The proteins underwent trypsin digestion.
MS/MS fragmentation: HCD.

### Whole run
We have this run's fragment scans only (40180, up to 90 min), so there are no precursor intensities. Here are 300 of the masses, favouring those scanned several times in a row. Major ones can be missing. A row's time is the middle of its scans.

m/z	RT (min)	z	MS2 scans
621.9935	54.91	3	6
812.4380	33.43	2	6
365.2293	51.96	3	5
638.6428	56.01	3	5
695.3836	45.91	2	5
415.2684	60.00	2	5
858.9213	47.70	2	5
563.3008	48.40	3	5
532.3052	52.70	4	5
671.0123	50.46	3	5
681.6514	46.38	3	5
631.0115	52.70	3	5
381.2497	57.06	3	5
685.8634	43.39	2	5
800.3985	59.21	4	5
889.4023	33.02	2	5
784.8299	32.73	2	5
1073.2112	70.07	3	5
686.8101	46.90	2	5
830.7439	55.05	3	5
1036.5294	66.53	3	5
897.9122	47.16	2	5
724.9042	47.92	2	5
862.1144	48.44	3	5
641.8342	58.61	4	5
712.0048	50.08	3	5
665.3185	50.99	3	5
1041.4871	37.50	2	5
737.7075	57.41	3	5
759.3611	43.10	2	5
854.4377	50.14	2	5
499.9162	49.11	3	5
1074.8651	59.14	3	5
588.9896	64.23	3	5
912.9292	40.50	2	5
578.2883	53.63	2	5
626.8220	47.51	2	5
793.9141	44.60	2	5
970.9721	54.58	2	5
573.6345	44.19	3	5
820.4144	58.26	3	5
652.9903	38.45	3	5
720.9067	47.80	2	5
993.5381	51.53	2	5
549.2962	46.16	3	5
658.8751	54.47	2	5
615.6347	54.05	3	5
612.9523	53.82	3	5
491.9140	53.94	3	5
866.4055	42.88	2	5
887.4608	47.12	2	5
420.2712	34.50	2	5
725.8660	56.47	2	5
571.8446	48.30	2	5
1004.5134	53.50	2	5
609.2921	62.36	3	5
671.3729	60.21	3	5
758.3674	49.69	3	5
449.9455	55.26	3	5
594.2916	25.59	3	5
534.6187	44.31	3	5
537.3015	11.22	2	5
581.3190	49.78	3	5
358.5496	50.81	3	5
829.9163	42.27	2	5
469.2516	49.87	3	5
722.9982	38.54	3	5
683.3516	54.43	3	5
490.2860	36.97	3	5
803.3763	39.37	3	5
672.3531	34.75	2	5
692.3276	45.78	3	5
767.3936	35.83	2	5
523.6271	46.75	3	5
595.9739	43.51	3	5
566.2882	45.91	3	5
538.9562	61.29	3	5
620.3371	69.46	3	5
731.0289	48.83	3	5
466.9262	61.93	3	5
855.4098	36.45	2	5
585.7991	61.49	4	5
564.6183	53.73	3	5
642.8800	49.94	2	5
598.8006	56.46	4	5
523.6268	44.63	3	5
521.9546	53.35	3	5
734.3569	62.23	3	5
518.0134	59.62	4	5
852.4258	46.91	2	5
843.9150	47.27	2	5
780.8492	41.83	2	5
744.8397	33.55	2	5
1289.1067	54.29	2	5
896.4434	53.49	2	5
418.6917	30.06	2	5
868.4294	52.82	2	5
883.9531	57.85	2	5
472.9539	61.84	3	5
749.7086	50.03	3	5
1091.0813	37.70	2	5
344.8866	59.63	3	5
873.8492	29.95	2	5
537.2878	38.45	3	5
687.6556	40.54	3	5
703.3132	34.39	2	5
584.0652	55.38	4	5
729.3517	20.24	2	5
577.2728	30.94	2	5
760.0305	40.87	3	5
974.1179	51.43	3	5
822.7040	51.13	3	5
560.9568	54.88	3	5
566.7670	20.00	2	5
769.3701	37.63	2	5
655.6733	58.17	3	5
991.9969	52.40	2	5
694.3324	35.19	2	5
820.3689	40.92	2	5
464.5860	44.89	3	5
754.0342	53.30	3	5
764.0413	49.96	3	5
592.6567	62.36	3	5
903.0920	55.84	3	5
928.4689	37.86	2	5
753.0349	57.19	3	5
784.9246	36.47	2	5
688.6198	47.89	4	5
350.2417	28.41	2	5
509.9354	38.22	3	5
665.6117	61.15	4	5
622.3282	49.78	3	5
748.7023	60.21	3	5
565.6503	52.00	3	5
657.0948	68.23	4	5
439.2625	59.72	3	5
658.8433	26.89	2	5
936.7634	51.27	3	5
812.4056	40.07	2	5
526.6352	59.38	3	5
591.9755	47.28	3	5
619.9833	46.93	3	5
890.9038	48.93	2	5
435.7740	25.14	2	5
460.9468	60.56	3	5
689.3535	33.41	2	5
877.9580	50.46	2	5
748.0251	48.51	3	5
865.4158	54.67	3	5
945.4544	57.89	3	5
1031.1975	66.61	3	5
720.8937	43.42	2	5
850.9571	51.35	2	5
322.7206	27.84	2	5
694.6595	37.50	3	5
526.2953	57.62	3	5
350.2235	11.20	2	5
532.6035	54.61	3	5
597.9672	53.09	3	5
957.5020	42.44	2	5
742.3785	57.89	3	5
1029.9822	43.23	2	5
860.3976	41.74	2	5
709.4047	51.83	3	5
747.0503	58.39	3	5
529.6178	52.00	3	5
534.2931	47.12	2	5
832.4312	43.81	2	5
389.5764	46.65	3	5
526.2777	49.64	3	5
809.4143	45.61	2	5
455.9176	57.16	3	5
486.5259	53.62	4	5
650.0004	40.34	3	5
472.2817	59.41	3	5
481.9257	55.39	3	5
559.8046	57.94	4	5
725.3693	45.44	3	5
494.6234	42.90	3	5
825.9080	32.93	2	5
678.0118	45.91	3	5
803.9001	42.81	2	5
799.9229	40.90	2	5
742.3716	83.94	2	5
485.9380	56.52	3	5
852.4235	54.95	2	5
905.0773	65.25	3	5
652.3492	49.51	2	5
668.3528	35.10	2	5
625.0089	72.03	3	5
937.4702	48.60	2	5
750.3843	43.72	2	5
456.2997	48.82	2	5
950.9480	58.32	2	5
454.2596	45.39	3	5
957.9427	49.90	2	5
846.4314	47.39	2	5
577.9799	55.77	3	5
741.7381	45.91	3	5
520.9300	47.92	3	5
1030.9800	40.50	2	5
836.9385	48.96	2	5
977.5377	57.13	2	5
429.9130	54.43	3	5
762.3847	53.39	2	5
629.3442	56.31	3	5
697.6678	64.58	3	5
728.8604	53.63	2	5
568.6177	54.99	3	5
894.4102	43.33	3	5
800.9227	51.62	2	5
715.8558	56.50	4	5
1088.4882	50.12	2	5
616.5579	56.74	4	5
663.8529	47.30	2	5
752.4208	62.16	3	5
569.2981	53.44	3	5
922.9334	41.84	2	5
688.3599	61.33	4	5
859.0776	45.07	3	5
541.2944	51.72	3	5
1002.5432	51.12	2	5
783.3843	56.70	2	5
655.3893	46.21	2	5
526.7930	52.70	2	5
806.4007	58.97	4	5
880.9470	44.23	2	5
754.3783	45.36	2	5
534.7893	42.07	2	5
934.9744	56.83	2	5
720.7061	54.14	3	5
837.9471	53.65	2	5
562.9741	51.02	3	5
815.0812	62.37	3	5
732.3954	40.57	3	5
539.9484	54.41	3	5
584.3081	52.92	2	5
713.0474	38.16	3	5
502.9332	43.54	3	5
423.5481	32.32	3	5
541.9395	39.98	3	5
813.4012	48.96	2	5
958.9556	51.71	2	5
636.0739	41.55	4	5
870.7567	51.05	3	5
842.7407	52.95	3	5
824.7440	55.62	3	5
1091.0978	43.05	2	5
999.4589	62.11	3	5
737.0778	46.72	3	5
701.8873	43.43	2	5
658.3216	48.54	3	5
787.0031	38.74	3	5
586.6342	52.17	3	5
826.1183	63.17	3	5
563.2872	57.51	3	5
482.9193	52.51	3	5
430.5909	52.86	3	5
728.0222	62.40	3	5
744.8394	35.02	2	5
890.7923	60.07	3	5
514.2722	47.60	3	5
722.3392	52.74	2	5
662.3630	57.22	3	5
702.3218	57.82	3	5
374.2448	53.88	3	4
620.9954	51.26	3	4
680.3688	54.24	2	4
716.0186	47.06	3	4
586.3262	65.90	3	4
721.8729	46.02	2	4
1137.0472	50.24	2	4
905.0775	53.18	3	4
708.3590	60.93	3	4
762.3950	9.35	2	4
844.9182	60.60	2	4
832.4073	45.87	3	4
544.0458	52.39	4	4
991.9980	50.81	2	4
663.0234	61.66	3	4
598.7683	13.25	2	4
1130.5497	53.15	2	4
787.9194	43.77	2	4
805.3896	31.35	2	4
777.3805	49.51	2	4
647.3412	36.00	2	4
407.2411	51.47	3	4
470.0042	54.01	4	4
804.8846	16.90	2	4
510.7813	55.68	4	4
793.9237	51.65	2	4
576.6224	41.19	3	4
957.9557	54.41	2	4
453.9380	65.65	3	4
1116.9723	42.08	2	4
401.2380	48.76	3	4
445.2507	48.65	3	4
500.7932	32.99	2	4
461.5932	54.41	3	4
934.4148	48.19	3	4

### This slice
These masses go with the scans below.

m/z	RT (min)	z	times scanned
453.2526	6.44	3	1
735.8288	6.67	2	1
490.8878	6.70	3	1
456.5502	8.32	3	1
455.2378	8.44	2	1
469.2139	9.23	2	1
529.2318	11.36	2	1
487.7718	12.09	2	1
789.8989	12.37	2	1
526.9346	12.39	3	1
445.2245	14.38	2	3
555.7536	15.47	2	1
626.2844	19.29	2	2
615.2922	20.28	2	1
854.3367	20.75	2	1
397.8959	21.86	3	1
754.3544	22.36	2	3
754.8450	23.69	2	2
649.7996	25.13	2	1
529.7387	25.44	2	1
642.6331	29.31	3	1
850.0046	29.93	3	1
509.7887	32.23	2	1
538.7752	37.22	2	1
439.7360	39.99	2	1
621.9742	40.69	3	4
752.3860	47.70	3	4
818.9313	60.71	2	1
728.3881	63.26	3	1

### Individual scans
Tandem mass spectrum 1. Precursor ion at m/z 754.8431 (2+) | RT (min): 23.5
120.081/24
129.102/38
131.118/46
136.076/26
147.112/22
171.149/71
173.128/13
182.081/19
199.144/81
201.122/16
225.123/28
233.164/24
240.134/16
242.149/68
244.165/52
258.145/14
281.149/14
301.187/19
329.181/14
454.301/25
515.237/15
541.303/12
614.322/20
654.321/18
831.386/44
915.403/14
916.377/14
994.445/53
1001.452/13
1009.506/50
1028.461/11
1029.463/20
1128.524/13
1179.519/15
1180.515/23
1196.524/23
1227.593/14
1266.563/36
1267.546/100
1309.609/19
Peaks accounted for:
147.112 → y1 +K
244.165 → y2 +P
454.301 → y4 +PL
614.322 → y5 +C[Carbamidomethyl]
831.386 → y7 +GC[Carbamidomethyl]
994.445 → y8 +Y
1180.515 → y10 +GQ[Deamidated]
1267.546 → y11 +S
242.149 → b2 +LQ
329.181 → b3 +S
515.237 → b5 +GQ[Deamidated]
129.102 → y1-H2O
225.123 → b2-NH3
301.187 → a3
136.076 → imm. Y
Candidate sequences: {"LQSGQ[Deamidated]YGC[Carbamidomethyl]C[Carbamidomethyl]PLPK": "very likely"}

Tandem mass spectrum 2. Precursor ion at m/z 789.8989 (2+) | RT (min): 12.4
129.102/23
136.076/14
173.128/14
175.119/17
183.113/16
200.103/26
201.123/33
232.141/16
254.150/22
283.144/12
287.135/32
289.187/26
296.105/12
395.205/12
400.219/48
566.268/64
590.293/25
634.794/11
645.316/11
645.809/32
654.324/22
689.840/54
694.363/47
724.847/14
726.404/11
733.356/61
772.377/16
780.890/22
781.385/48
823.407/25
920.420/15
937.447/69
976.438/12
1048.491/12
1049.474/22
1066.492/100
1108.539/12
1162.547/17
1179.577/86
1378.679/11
Peaks accounted for:
175.119 → y1 +R
232.141 → y2 +G
395.205 → y3 +Y
566.268 → y5 +GN
694.363 → y6 +K
823.407 → y7 +E
937.447 → y8 +N
1066.492 → y9 +E
1179.577 → y10 +L
590.293 → y10++
654.324 → y11++ +Q
1378.679 → y12 +A
689.840 → y12++
733.356 → y13++ +S
201.123 → b2 +IS
400.219 → b4 +AQ
920.420 → y8-NH3
1048.491 → y9-H2O
1049.474 → y9-NH3
1162.547 → y10-NH3
645.316 → y11-H2O++
645.809 → y11-NH3++
724.847 → y13-NH3++
183.113 → b2-H2O
254.150 → b3-H2O
173.128 → a2
780.890 → precursor-H2O++
781.385 → precursor-NH3++
200.103 → internal-AQ
287.135 → internal-SAQ
136.076 → imm. Y
Candidate sequences: {"ISAQLENEKGNYGR": "near certain"}

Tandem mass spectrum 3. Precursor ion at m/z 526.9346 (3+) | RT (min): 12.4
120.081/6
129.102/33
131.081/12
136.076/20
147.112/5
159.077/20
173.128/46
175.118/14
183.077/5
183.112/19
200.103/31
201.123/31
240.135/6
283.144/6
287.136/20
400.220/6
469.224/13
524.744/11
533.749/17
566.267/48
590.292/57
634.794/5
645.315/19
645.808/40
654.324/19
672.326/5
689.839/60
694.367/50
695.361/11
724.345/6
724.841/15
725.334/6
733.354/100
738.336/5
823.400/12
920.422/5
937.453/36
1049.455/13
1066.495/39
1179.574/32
The same neutral mass as scan 2, in a different charge state and at about the same time. Recurring here: that scan's y7, y8, y9, y10, y10++, y11++, y12++ and y13++.
Peaks accounted for:
175.118 → y1 +R
566.267 → y5
694.367 → y6 +K
823.400 → y7 +E
937.453 → y8 +N
469.224 → y8++
1066.495 → y9 +E
533.749 → y9++
1179.574 → y10 +L
590.292 → y10++
654.324 → y11++ +Q
689.839 → y12++ +A
733.354 → y13++ +S
201.123 → b2 +IS
400.220 → b4 +AQ
920.422 → y8-NH3
1049.455 → y9-NH3
524.744 → y9-H2O++
645.315 → y11-H2O++
645.808 → y11-NH3++
724.345 → y13-H2O++
724.841 → y13-NH3++
183.112 → b2-H2O
173.128 → a2
131.081 → internal-SA-CO
159.077 → internal-SA
200.103 → internal-AQ
287.136 → internal-SAQ
136.076 → imm. Y
Candidate sequences: {"ISAQLENEKGNYGR": "near certain"}

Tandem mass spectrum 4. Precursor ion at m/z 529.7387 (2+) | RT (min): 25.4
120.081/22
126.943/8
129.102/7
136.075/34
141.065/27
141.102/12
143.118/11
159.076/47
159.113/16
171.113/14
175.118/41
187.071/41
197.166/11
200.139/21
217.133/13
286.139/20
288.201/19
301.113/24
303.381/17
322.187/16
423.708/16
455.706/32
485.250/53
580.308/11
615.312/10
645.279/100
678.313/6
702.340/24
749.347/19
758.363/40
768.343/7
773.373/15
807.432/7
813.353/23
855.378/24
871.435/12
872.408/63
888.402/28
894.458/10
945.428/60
Peaks accounted for:
175.118 → y1 +R
322.187 → y2 +F
485.250 → y3 +Y
645.279 → y4 +C[Carbamidomethyl]
758.363 → y5 +L
872.408 → y6 +N
187.071 → b2 +GE
301.113 → b3 +N
855.378 → y6-NH3
159.076 → a2
120.081 → imm. F
136.075 → imm. Y
Candidate sequences: {"GENLC[Carbamidomethyl]YFR": "near certain"}
Looks chimeric with: LGDASYSFAK, 2+, precursor 529.76. Ions: b2 171.113, b3 286.139, y5 615.312, y6 702.340, y8 888.402, y9 945.428

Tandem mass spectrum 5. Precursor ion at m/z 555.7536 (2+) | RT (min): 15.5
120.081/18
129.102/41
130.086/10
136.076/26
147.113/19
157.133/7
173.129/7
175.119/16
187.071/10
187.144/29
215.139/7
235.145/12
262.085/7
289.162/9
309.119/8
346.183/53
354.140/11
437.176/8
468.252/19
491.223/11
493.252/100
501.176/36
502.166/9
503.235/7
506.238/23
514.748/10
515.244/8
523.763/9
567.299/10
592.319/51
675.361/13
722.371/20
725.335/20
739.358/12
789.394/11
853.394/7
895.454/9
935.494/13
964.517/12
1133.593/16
Peaks accounted for:
175.119 → y1 +R
289.162 → y3 +GG
346.183 → y4 +G
493.252 → y5 +F
592.319 → y6 +V
739.358 → y7 +M[Oxidation]
853.394 → y8 +N
187.071 → b2 +EG
675.361 → y7-CH4SO
354.140 → b4-H2O
501.176 → b5-H2O
262.085 → internal-NM[Oxidation]
120.081 → imm. F
Candidate sequences: {"EGANM[Oxidation]VFGGGR": "near certain"}

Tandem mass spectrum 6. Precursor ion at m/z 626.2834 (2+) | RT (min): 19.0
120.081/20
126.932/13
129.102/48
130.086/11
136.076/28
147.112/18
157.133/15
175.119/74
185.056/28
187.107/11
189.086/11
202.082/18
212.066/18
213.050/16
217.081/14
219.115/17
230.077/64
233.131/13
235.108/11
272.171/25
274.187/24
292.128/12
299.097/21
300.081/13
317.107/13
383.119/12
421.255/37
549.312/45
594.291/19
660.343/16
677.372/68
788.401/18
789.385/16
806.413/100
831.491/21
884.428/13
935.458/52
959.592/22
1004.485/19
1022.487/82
Peaks accounted for:
175.119 → y1 +R
274.187 → y2 +V
421.255 → y3 +F
549.312 → y4 +Q
677.372 → y5 +Q
806.413 → y6 +E
935.458 → y7 +E
1022.487 → y8 +S
230.077 → b2 +DN
317.107 → b3 +S
660.343 → y5-NH3
788.401 → y6-H2O
789.385 → y6-NH3
1004.485 → y8-H2O
212.066 → b2-H2O
213.050 → b2-NH3
299.097 → b3-H2O
300.081 → b3-NH3
202.082 → a2
189.086 → internal-SE-CO
217.081 → internal-SE
120.081 → imm. F
Candidate sequences: {"DNSEEQQFVR": "near certain"}

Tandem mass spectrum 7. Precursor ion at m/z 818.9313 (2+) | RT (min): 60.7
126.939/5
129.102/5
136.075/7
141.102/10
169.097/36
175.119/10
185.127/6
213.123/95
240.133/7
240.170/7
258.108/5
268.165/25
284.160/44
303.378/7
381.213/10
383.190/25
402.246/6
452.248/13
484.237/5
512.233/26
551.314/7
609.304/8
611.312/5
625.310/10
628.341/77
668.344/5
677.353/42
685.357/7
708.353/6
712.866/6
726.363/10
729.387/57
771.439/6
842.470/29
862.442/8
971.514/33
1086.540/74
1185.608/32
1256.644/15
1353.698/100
Peaks accounted for: nothing assigned
Candidate sequences: no confident match

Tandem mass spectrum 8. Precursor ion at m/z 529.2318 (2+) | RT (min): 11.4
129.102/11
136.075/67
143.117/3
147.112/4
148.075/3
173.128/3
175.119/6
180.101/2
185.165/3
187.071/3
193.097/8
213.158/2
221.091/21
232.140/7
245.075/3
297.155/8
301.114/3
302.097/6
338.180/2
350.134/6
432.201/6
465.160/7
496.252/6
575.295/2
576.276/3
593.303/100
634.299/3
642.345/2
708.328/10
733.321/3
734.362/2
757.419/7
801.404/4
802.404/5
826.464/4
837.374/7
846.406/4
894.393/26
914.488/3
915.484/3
Peaks accounted for:
175.119 → y1 +R
338.180 → y2 +Y
496.252 → y4 +GT
593.303 → y5 +P
297.155 → y5++
708.328 → y6 +D
837.374 → y7 +E
894.393 → y8 +G
221.091 → b2 +YG
350.134 → b3 +E
465.160 → b4 +D
575.295 → y5-H2O
576.276 → y5-NH3
193.097 → a2
187.071 → internal-GE
245.075 → internal-ED
302.097 → internal-GED
136.075 → imm. Y
Candidate sequences: {"YGEDPGTYR": "near certain"}

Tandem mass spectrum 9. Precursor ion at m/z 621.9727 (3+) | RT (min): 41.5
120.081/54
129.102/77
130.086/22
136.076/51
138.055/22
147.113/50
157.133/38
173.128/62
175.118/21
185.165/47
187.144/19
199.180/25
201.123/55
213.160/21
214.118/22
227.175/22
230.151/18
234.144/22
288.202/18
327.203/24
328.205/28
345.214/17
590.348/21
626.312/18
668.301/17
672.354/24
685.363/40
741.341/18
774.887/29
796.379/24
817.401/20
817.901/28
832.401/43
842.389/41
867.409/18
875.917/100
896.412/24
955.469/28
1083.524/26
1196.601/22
Peaks accounted for:
147.113 → y1 +K
234.144 → y2 +S
626.312 → y6
741.341 → y7 +D
842.389 → y8 +T
955.469 → y9 +I
1083.524 → y10 +Q
1196.601 → y11 +L
774.887 → y15++
832.401 → y16++ +D
875.917 → y17++ +S
201.123 → b2 +IS
668.301 → b7
129.102 → y1-H2O
130.086 → y1-NH3
867.409 → y17-NH3++
173.128 → a2
120.081 → imm. F
Candidate sequences: {"ISDASGHLQITDTSGFSK": "near certain"}

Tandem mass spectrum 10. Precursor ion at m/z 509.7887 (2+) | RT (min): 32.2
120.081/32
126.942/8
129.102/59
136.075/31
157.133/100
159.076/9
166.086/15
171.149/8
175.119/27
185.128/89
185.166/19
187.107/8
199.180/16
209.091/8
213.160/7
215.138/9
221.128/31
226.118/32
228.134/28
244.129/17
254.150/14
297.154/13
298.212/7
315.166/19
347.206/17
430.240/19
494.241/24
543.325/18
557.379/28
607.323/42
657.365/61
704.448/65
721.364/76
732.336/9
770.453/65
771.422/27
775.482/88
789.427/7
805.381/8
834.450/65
Peaks accounted for:
175.119 → y1 +R
347.206 → y3 +AT
494.241 → y4 +M[Oxidation]
607.323 → y5 +L
721.364 → y6 +N
834.450 → y7 +L
185.128 → b2 +AL
298.212 → b3 +L
430.240 → y4-CH4SO
543.325 → y5-CH4SO
657.365 → y6-CH4SO
770.453 → y7-CH4SO
157.133 → a2
Candidate sequences: {"ALLNLM[Oxidation]ATR": "near certain"}

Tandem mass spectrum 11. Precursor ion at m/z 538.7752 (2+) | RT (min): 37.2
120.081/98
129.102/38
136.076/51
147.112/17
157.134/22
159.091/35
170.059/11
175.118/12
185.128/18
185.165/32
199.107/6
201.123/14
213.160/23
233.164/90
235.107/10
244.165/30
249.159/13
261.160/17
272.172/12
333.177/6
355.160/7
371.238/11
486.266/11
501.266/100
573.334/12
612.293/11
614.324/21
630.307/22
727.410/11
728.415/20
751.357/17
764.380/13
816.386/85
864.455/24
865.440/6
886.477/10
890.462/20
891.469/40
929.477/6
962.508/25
Peaks accounted for:
147.112 → y1 +K
333.177 → y3 +GE
501.266 → y5 +PA
630.307 → y6 +E
816.386 → y7 +W
929.477 → y8 +L
261.160 → b2 +FL
129.102 → y1-H2O
612.293 → y6-H2O
233.164 → a2
355.160 → internal-EPAG
120.081 → imm. F
159.091 → imm. W
Candidate sequences: {"FLWEPAGEK": "very likely"}
Looks chimeric with: IAYLQDVPR, 2+, precursor 537.80. Ions: y1 175.118, b2 185.128, y2 272.172, y3 371.238, y4 486.266, y5 614.324, y6 727.410

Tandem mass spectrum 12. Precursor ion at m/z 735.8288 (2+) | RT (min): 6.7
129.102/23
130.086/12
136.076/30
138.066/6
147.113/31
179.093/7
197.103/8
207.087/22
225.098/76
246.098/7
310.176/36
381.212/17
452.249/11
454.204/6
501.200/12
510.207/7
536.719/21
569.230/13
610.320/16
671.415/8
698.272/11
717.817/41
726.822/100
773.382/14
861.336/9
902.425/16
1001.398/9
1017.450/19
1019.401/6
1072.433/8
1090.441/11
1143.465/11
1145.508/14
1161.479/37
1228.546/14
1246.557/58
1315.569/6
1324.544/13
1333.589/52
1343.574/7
Peaks accounted for:
147.113 → y1 +K
310.176 → y2 +Y
381.212 → y3 +A
452.249 → y4 +A
610.320 → y6 +GT
773.382 → y7 +Y
902.425 → y8 +E
1017.450 → y9 +D
1145.508 → y10 +Q
1246.557 → y11 +T
1333.589 → y12 +S
225.098 → b2 +HS
454.204 → b4 +TQ
569.230 → b5 +D
698.272 → b6 +E
861.336 → b7 +Y
1019.401 → b9 +GT
510.207 → b9++
1090.441 → b10 +A
1161.479 → b11 +A
1324.544 → b12 +Y
129.102 → y1-H2O
130.086 → y1-NH3
1228.546 → y11-H2O
1315.569 → y12-H2O
207.087 → b2-H2O
1001.398 → b9-H2O
501.200 → b9-H2O++
1072.433 → b10-H2O
536.719 → b10-H2O++
1143.465 → b11-H2O
197.103 → a2
726.822 → precursor-H2O++
136.076 → imm. Y
Candidate sequences: {"HSTQDEYGTAAYK": "near certain"}

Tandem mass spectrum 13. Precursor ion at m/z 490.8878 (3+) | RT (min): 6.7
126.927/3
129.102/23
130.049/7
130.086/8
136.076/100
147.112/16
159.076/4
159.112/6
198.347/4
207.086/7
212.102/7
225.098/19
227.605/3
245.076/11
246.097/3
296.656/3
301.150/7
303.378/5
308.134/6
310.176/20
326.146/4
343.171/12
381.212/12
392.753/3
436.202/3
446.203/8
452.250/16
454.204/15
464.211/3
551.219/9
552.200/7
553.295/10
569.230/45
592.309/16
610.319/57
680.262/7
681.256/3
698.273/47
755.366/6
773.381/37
Same neutral mass as scan 12, at another charge and at about the same time. Shared peaks include scan 12's b5, b6, y1, y2, y3, y4, y6 and y7.
Peaks accounted for:
147.112 → y1 +K
310.176 → y2 +Y
381.212 → y3 +A
452.250 → y4 +A
553.295 → y5 +T
610.319 → y6 +G
773.381 → y7 +Y
225.098 → b2 +HS
326.146 → b3 +T
454.204 → b4 +Q
227.605 → b4++
569.230 → b5 +D
698.273 → b6 +E
129.102 → y1-H2O
130.086 → y1-NH3
592.309 → y6-H2O
296.656 → y6-H2O++
755.366 → y7-H2O
207.086 → b2-H2O
308.134 → b3-H2O
551.219 → b5-H2O
552.200 → b5-NH3
680.262 → b6-H2O
159.076 → internal-GT
245.076 → internal-DE
301.150 → internal-GTAA
136.076 → imm. Y
Candidate sequences: {"HSTQDEYGTAAYK": "near certain"}

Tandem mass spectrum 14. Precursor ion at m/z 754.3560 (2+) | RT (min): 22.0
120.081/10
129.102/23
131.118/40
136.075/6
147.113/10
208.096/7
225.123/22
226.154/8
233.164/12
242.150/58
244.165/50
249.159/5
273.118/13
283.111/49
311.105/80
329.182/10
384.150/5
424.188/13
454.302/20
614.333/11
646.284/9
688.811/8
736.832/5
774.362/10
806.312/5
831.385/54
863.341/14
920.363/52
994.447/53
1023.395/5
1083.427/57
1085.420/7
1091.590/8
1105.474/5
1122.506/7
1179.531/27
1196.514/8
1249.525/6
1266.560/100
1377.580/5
Relative to scan 1, the neutral mass is about 0.97 Da lighter. Shared peaks include that scan's b2, b3, y1, y2, y4, y5, y7 and y8. Moved by the same mass: that scan's y10 to 1179.531, y11 to 1266.560.
Peaks accounted for:
147.113 → y1 +K
244.165 → y2 +P
454.302 → y4 +PL
614.333 → y5 +C[Carbamidomethyl]
774.362 → y6 +C[Carbamidomethyl]
831.385 → y7 +G
994.447 → y8 +Y
1122.506 → y9 +Q
1179.531 → y10 +G
1266.560 → y11 +S
242.150 → b2 +LQ
329.182 → b3 +S
129.102 → y1-H2O
226.154 → y2-H2O
1105.474 → y9-NH3
1249.525 → y11-NH3
1377.580 → y12-NH3
688.811 → y12-H2O++
225.123 → b2-NH3
273.118 → internal-QSG
136.075 → imm. Y
Candidate sequences: {"LQSGQYGC[Carbamidomethyl]C[Carbamidomethyl]PLPK": "near certain"}

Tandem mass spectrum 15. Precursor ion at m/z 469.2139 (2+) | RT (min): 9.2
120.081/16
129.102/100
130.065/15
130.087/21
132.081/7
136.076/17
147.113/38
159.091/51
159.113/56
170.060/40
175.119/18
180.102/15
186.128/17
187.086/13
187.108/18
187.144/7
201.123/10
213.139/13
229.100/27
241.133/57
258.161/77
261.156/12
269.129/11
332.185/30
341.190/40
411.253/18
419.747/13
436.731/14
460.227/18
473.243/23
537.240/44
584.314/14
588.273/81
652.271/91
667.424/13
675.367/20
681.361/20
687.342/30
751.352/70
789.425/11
Peaks accounted for:
175.119 → y1 +R
537.240 → y5
269.129 → y5++
652.271 → y6 +D
751.352 → y7 +V
588.273 → y6-CH4SO
687.342 → y7-CH4SO
258.161 → a2
159.091 → imm. W
Candidate sequences: {"WVDGM[Oxidation]SAR": "likely"}

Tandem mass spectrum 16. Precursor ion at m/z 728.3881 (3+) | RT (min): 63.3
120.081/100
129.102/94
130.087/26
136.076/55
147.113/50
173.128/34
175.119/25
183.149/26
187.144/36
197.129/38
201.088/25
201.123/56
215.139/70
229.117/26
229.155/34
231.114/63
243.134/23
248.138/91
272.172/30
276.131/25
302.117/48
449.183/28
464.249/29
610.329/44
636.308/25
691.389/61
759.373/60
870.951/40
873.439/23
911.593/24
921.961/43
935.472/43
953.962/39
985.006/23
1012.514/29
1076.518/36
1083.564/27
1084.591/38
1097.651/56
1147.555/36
Peaks accounted for:
147.113 → y1 +K
187.144 → y3++ +LL
1084.591 → y9
691.389 → y12++ +PIS
870.951 → y15++ +TEE
935.472 → y16++ +E
985.006 → y17++ +V
215.139 → b2 +IT
1012.514 → b9
129.102 → y1-H2O
130.087 → y1-NH3
197.129 → b2-H2O
953.962 → b17-NH3++
Candidate sequences: {"ITVETEEPISPDDVRELLK": "very likely"}

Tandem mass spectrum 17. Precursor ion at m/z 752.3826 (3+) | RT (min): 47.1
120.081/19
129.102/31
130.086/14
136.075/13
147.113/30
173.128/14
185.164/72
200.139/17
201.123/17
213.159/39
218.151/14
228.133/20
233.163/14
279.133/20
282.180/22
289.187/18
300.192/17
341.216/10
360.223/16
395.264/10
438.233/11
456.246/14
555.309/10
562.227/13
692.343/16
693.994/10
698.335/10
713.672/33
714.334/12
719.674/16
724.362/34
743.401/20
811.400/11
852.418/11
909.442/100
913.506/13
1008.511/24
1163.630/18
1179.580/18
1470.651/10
Peaks accounted for:
147.113 → y1 +K
218.151 → y2 +A
289.187 → y3 +A
360.223 → y4 +A
724.362 → y7 +SNY
852.418 → y8 +Q
909.442 → y9 +G
1008.511 → y10 +V
1179.580 → y12 +GN
1470.651 → y15 +GSM[Oxidation]
213.159 → b2 +VI
300.192 → b3 +S
129.102 → y1-H2O
130.086 → y1-NH3
200.139 → y2-H2O
201.123 → y2-NH3
282.180 → b3-H2O
395.264 → b4-H2O
185.164 → a2
136.075 → imm. Y
Candidate sequences: {"VISISSVVGSM[Oxidation]GNVGQSNYAAAK": "near certain"}

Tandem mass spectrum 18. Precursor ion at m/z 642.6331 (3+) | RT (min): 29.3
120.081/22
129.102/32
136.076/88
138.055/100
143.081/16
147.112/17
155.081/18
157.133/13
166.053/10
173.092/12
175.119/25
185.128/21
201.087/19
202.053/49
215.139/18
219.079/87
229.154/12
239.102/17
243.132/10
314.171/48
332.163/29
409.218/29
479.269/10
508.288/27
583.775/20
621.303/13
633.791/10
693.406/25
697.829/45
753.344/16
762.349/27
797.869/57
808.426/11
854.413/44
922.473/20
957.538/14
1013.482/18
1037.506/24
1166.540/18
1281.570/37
Peaks accounted for:
175.119 → y1 +R
409.218 → y3 +SF
508.288 → y4 +V
693.406 → y6 +GK
808.426 → y7 +D
922.473 → y8 +N
1037.506 → y9 +D
1166.540 → y10 +E
583.775 → y10++
1281.570 → y11 +D
697.829 → y12++ +I
762.349 → y13++ +E
797.869 → y14++ +A
854.413 → y15++ +I
219.079 → b2 +AM[Oxidation]
332.163 → b3 +I
753.344 → y13-H2O++
155.081 → b2-CH4SO
621.303 → precursor-CH4SO+++
157.133 → internal-IA-CO
173.092 → internal-AE-CO
185.128 → internal-IA
201.087 → internal-AE
215.139 → internal-EI-CO
243.132 → internal-EI
314.171 → internal-IAE
120.081 → imm. F
Candidate sequences: {"AM[Oxidation]IAEIDEDNDGKVSFR": "near certain"}

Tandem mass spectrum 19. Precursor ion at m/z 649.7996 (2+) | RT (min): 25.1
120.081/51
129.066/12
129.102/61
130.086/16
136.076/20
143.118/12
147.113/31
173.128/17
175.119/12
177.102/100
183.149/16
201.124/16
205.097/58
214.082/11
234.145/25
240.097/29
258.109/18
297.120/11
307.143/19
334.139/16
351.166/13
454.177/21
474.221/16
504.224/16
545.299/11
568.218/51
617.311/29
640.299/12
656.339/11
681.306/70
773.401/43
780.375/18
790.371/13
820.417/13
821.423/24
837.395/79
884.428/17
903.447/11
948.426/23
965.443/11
Peaks accounted for:
147.113 → y1 +K
307.143 → y2 +C[Carbamidomethyl]
454.177 → y3 +M[Oxidation]
568.218 → y4 +N
681.306 → y5 +L
780.375 → y6 +V
837.395 → y7 +G
205.097 → b2 +GF
334.139 → b3 +E
129.102 → y1-H2O
130.086 → y1-NH3
504.224 → y4-CH4SO
617.311 → y5-CH4SO
773.401 → y7-CH4SO
948.426 → y8-NH3
177.102 → a2
240.097 → internal-EQ-H2O
258.109 → internal-EQ
120.081 → imm. F
Candidate sequences: {"GFEQGVLNM[Oxidation]C[Carbamidomethyl]K": "near certain"}

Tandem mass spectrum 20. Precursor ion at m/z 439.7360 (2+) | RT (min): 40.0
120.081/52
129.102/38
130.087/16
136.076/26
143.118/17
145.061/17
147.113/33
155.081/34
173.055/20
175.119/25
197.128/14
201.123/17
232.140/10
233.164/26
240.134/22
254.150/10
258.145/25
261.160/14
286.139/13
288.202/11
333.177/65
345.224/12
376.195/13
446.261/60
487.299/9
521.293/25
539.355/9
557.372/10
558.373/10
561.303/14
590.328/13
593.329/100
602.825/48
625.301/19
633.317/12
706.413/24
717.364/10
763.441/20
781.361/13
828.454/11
Peaks accounted for:
147.113 → y1 +K
446.261 → y4 +ADL
593.329 → y5 +F
706.413 → y6 +L
763.441 → y7 +G
173.055 → b2 +DG
286.139 → b3 +L
129.102 → y1-H2O
130.087 → y1-NH3
145.061 → a2
258.145 → a3
233.164 → internal-LF-CO
261.160 → internal-LF
120.081 → imm. F
Candidate sequences: {"DGLFADLK": "very likely"}

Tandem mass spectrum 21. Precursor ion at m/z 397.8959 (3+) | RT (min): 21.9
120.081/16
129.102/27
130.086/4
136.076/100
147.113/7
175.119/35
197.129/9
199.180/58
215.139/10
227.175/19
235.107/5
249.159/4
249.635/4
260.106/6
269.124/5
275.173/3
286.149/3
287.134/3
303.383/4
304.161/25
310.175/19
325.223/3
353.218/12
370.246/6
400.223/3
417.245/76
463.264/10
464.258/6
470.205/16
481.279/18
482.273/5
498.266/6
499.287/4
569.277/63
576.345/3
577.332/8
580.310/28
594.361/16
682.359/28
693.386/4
Peaks accounted for:
175.119 → y1 +R
304.161 → y2 +E
417.245 → y3 +L
580.310 → y4 +Y
693.386 → y5 +L
499.287 → b4
286.149 → y2-H2O
287.134 → y2-NH3
400.223 → y3-NH3
353.218 → b3-H2O
481.279 → b4-H2O
594.361 → b5-H2O
215.139 → a2
370.246 → internal-IKQ
136.076 → imm. Y
Candidate sequences: {"EIKQLYLER": "near certain"}

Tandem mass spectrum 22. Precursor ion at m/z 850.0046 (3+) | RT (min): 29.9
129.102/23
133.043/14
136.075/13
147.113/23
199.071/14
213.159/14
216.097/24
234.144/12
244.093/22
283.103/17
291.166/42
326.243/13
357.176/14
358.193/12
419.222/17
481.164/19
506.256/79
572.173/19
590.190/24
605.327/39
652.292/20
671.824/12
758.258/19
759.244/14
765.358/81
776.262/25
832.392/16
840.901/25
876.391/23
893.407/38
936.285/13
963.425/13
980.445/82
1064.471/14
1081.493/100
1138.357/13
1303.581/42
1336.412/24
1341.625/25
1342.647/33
Peaks accounted for:
147.113 → y1 +K
234.144 → y2 +S
291.166 → y3 +G
419.222 → y4 +Q
506.256 → y5 +S
605.327 → y6 +V
765.358 → y7 +C[Carbamidomethyl]
893.407 → y8 +Q
980.445 → y9 +S
1081.493 → y10 +T
590.190 → b5
776.262 → b6 +W
936.285 → b7 +C[Carbamidomethyl]
1138.357 → b9 +SD
129.102 → y1-H2O
876.391 → y8-NH3
963.425 → y9-NH3
1064.471 → y10-NH3
283.103 → b3-H2O
572.173 → b5-H2O
758.258 → b6-H2O
759.244 → b6-NH3
1336.412 → b11-H2O
216.097 → internal-SQ
133.043 → imm. C(cam)
Candidate sequences: {"EGNC[Carbamidomethyl]EWC[Carbamidomethyl]SDESLTSQC[Carbamidomethyl]VSQGSK": "near certain"}

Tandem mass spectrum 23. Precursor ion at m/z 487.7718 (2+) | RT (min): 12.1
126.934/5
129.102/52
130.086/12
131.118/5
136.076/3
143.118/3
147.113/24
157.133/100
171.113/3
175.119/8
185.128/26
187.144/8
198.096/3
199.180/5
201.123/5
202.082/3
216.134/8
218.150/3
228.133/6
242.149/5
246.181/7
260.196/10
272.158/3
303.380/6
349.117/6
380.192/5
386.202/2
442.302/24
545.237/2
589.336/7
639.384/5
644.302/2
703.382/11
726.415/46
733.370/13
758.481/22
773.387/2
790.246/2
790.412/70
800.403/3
Peaks accounted for:
147.113 → y1 +K
246.181 → y2 +V
442.302 → y4 +PV
589.336 → y5 +M[Oxidation]
703.382 → y6 +N
790.412 → y7 +S
185.128 → b2 +AL
272.158 → b3 +S
386.202 → b4 +N
129.102 → y1-H2O
130.086 → y1-NH3
639.384 → y6-CH4SO
726.415 → y7-CH4SO
773.387 → y7-NH3
157.133 → a2
201.123 → internal-LS
202.082 → internal-SN
349.117 → internal-SNM[Oxidation]
Candidate sequences: {"ALSNM[Oxidation]PVVK": "very likely"}

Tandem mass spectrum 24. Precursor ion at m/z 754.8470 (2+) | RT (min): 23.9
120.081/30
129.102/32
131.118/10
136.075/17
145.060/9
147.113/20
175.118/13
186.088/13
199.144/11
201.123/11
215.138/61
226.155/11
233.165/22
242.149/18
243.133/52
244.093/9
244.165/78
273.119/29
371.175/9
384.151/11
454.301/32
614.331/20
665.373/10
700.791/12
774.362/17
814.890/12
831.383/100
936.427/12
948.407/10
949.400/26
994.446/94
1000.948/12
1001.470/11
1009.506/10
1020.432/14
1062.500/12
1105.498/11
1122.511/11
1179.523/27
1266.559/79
Same precursor as scan 1 and at about the same time. A modification may sit on another residue here, which would move the fragments between the two sites. Recurring here: that scan's y1, y2, y4, y5, y7 and y8.
Peaks accounted for:
147.113 → y1 +K
244.165 → y2 +P
454.301 → y4 +PL
614.331 → y5 +C[Carbamidomethyl]
774.362 → y6 +C[Carbamidomethyl]
831.383 → y7 +G
994.446 → y8 +Y
1122.511 → y9 +Q
1179.523 → y10 +G
1266.559 → y11 +S
243.133 → b2 +LQ[Deamidated]
129.102 → y1-H2O
226.155 → y2-H2O
215.138 → a2
145.060 → internal-SG
186.088 → internal-GQ
273.119 → internal-SGQ
371.175 → internal-C[Carbamidomethyl]PL
136.075 → imm. Y
Candidate sequences: {"LQ[Deamidated]SGQYGC[Carbamidomethyl]C[Carbamidomethyl]PLPK": "very likely"}

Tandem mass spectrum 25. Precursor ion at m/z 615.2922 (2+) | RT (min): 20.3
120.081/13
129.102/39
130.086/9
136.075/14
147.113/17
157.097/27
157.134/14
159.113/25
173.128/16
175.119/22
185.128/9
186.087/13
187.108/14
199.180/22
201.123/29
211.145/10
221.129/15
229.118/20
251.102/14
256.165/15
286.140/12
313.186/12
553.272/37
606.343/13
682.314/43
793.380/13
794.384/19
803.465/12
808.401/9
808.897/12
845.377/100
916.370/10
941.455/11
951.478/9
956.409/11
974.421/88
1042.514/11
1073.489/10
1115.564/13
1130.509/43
Peaks accounted for:
175.119 → y1 +R
553.272 → y4 +YNT
682.314 → y5 +E
845.377 → y6 +Y
974.421 → y7 +E
1073.489 → y8 +V
1130.509 → y9 +G
157.097 → b2 +VG
256.165 → b3 +V
956.409 → y7-H2O
129.102 → a2
201.123 → internal-VE-CO
229.118 → internal-VE
286.140 → internal-GVE
136.075 → imm. Y
Candidate sequences: {"VGVEYEYNTR": "near certain"}

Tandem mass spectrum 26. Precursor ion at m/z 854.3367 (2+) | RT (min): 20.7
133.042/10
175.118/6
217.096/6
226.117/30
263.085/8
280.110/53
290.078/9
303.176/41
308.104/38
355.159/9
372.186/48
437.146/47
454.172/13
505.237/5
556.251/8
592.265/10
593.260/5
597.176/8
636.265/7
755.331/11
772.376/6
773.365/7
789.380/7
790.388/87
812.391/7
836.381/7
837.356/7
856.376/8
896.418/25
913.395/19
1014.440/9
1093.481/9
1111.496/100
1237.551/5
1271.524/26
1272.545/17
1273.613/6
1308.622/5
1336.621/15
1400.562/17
Peaks accounted for:
175.118 → y1 +R
303.176 → y2 +Q
505.237 → y4 +SD
592.265 → y5 +S
755.331 → y6 +Y
856.376 → y7 +T
913.395 → y8 +G
1014.440 → y9 +T
1111.496 → y10 +P
556.251 → y10++
1271.524 → y11 +C[Carbamidomethyl]
636.265 → y11++
1400.562 → y12 +E
308.104 → b2 +C[Carbamidomethyl]F
437.146 → b3 +E
597.176 → b4 +C[Carbamidomethyl]
1093.481 → y10-H2O
133.042 → a1
280.110 → a2
290.078 → internal-EC[Carbamidomethyl]
Candidate sequences: {"C[Carbamidomethyl]FEC[Carbamidomethyl]PTGTYSSDQR": "very likely"}

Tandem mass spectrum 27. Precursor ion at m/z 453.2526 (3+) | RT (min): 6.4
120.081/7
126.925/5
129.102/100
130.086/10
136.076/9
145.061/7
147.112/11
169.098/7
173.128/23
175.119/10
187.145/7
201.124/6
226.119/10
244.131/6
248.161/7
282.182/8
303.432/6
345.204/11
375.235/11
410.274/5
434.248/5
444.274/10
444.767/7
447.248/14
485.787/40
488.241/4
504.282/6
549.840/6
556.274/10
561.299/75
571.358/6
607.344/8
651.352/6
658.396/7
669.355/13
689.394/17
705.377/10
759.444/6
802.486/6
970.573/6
Peaks accounted for:
175.119 → y1 +R
375.235 → y3 +SL
504.282 → y4 +E
561.299 → y5 +G
689.394 → y6 +K
345.204 → y6++
802.486 → y7 +L
970.573 → y9 +PA
485.787 → y9++
549.840 → y10++ +K
607.344 → y11++ +D
434.248 → y12+++ +S
145.061 → b2 +GS
556.274 → b6
669.355 → b7 +L
244.131 → y4-NH3++
651.352 → b7-H2O
447.248 → precursor-H2O+++
169.098 → internal-PA
173.128 → internal-SL-CO
201.124 → internal-SL
282.182 → internal-PAL
410.274 → internal-KPAL
Candidate sequences: {"GSDKPALKGESLR": "near certain"}

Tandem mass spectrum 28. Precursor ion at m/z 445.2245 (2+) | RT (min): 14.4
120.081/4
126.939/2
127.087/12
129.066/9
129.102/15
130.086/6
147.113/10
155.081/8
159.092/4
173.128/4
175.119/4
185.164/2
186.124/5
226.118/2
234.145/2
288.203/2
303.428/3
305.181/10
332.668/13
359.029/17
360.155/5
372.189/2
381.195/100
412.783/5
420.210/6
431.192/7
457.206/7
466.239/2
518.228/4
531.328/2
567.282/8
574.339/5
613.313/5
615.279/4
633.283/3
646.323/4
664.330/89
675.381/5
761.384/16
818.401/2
Peaks accounted for:
147.113 → y1 +K
234.145 → y2 +S
305.181 → y3 +A
420.210 → y4 +D
567.282 → y5 +F
664.330 → y6 +P
332.668 → y6++
761.384 → y7 +P
381.195 → y7++
818.401 → y8 +G
129.066 → b2 +AG
226.118 → b3 +P
129.102 → y1-H2O
130.086 → y1-NH3
646.323 → y6-H2O
372.189 → y7-H2O++
127.087 → internal-GP-CO
155.081 → internal-GP
360.155 → internal-PFD
431.192 → internal-PFDA
457.206 → internal-PPFD
518.228 → internal-PFDAS
615.279 → internal-PPFDAS
120.081 → imm. F
Candidate sequences: {"AGPPFDASK": "near certain"}

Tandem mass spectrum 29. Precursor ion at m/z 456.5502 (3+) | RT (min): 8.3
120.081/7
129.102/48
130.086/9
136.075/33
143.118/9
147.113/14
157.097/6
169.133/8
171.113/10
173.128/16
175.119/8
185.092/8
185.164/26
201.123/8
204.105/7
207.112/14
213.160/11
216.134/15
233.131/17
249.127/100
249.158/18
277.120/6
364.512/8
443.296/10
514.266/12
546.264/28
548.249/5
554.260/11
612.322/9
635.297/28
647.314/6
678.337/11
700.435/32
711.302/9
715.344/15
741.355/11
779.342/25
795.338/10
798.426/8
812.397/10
Peaks accounted for: nothing assigned
Candidate sequences: not identified

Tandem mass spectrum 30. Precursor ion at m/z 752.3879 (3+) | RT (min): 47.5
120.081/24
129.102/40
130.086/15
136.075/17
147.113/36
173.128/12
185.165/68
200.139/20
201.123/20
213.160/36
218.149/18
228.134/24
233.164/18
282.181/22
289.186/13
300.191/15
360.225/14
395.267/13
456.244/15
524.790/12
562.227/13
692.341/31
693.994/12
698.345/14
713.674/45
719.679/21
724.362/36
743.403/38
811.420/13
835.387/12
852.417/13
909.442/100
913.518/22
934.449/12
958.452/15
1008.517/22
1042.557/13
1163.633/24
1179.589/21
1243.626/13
The same precursor as scan 17 and at about the same time. The peaks in common include that scan's y2, y3, y4, y7, y8, y9, y10 and y12.
Peaks accounted for:
147.113 → y1 +K
218.149 → y2 +A
289.186 → y3 +A
360.225 → y4 +A
724.362 → y7 +SNY
852.417 → y8 +Q
909.442 → y9 +G
1008.517 → y10 +V
1179.589 → y12 +GN
213.160 → b2 +VI
300.191 → b3 +S
129.102 → y1-H2O
130.086 → y1-NH3
200.139 → y2-H2O
201.123 → y2-NH3
835.387 → y8-NH3
282.181 → b3-H2O
395.267 → b4-H2O
185.165 → a2
136.075 → imm. Y
Candidate sequences: {"VISISSVVGSM[Oxidation]GNVGQSNYAAAK": "very likely"}

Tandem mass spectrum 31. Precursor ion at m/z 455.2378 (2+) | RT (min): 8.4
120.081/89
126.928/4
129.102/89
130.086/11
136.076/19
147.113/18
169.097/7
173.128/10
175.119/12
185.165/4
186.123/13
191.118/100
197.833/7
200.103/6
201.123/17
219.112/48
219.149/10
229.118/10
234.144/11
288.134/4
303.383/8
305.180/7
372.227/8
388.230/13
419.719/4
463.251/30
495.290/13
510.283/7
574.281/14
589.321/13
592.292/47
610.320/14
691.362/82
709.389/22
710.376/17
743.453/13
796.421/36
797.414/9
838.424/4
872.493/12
Peaks accounted for:
147.113 → y1 +K
234.144 → y2 +S
463.251 → y4 +TQ
592.292 → y5 +E
691.362 → y6 +V
838.424 → y7 +F
419.719 → y7++
219.112 → b2 +AF
129.102 → y1-H2O
130.086 → y1-NH3
574.281 → y5-H2O
288.134 → y5-NH3++
191.118 → a2
229.118 → internal-VE
120.081 → imm. F
Candidate sequences: {"AFVETQSK": "near certain"}
Looks chimeric with: LSVDYGKK, 2+, precursor 455.26. Ions: b2 201.123, y4 495.290, y5 610.320, y6 709.389, y7 796.421

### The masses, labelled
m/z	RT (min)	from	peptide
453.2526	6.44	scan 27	GSDKPALKGESLR
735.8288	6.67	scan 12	HSTQDEYGTAAYK
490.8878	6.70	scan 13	HSTQDEYGTAAYK
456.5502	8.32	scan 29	unknown
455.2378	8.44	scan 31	AFVETQSK
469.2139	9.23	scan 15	WVDGM[Oxidation]SAR (uncertain)
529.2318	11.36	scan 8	YGEDPGTYR
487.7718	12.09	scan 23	ALSNM[Oxidation]PVVK
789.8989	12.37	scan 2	ISAQLENEKGNYGR
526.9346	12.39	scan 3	ISAQLENEKGNYGR
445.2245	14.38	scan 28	AGPPFDASK
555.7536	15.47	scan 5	EGANM[Oxidation]VFGGGR
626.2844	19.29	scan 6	DNSEEQQFVR
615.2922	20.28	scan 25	VGVEYEYNTR
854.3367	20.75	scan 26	C[Carbamidomethyl]FEC[Carbamidomethyl]PTGTYSSDQR
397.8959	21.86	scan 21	EIKQLYLER
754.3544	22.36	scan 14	LQSGQYGC[Carbamidomethyl]C[Carbamidomethyl]PLPK
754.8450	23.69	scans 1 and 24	LQ[Deamidated]SGQYGC[Carbamidomethyl]C[Carbamidomethyl]PLPK
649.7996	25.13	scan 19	GFEQGVLNM[Oxidation]C[Carbamidomethyl]K
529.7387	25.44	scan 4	GENLC[Carbamidomethyl]YFR
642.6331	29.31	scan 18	AM[Oxidation]IAEIDEDNDGKVSFR
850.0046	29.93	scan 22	EGNC[Carbamidomethyl]EWC[Carbamidomethyl]SDESLTSQC[Carbamidomethyl]VSQGSK
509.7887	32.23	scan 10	ALLNLM[Oxidation]ATR
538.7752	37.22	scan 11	FLWEPAGEK
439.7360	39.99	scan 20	DGLFADLK
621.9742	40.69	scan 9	ISDASGHLQITDTSGFSK
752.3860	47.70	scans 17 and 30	VISISSVVGSM[Oxidation]GNVGQSNYAAAK
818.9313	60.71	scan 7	unknown
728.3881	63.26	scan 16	ITVETEEPISPDDVRELLK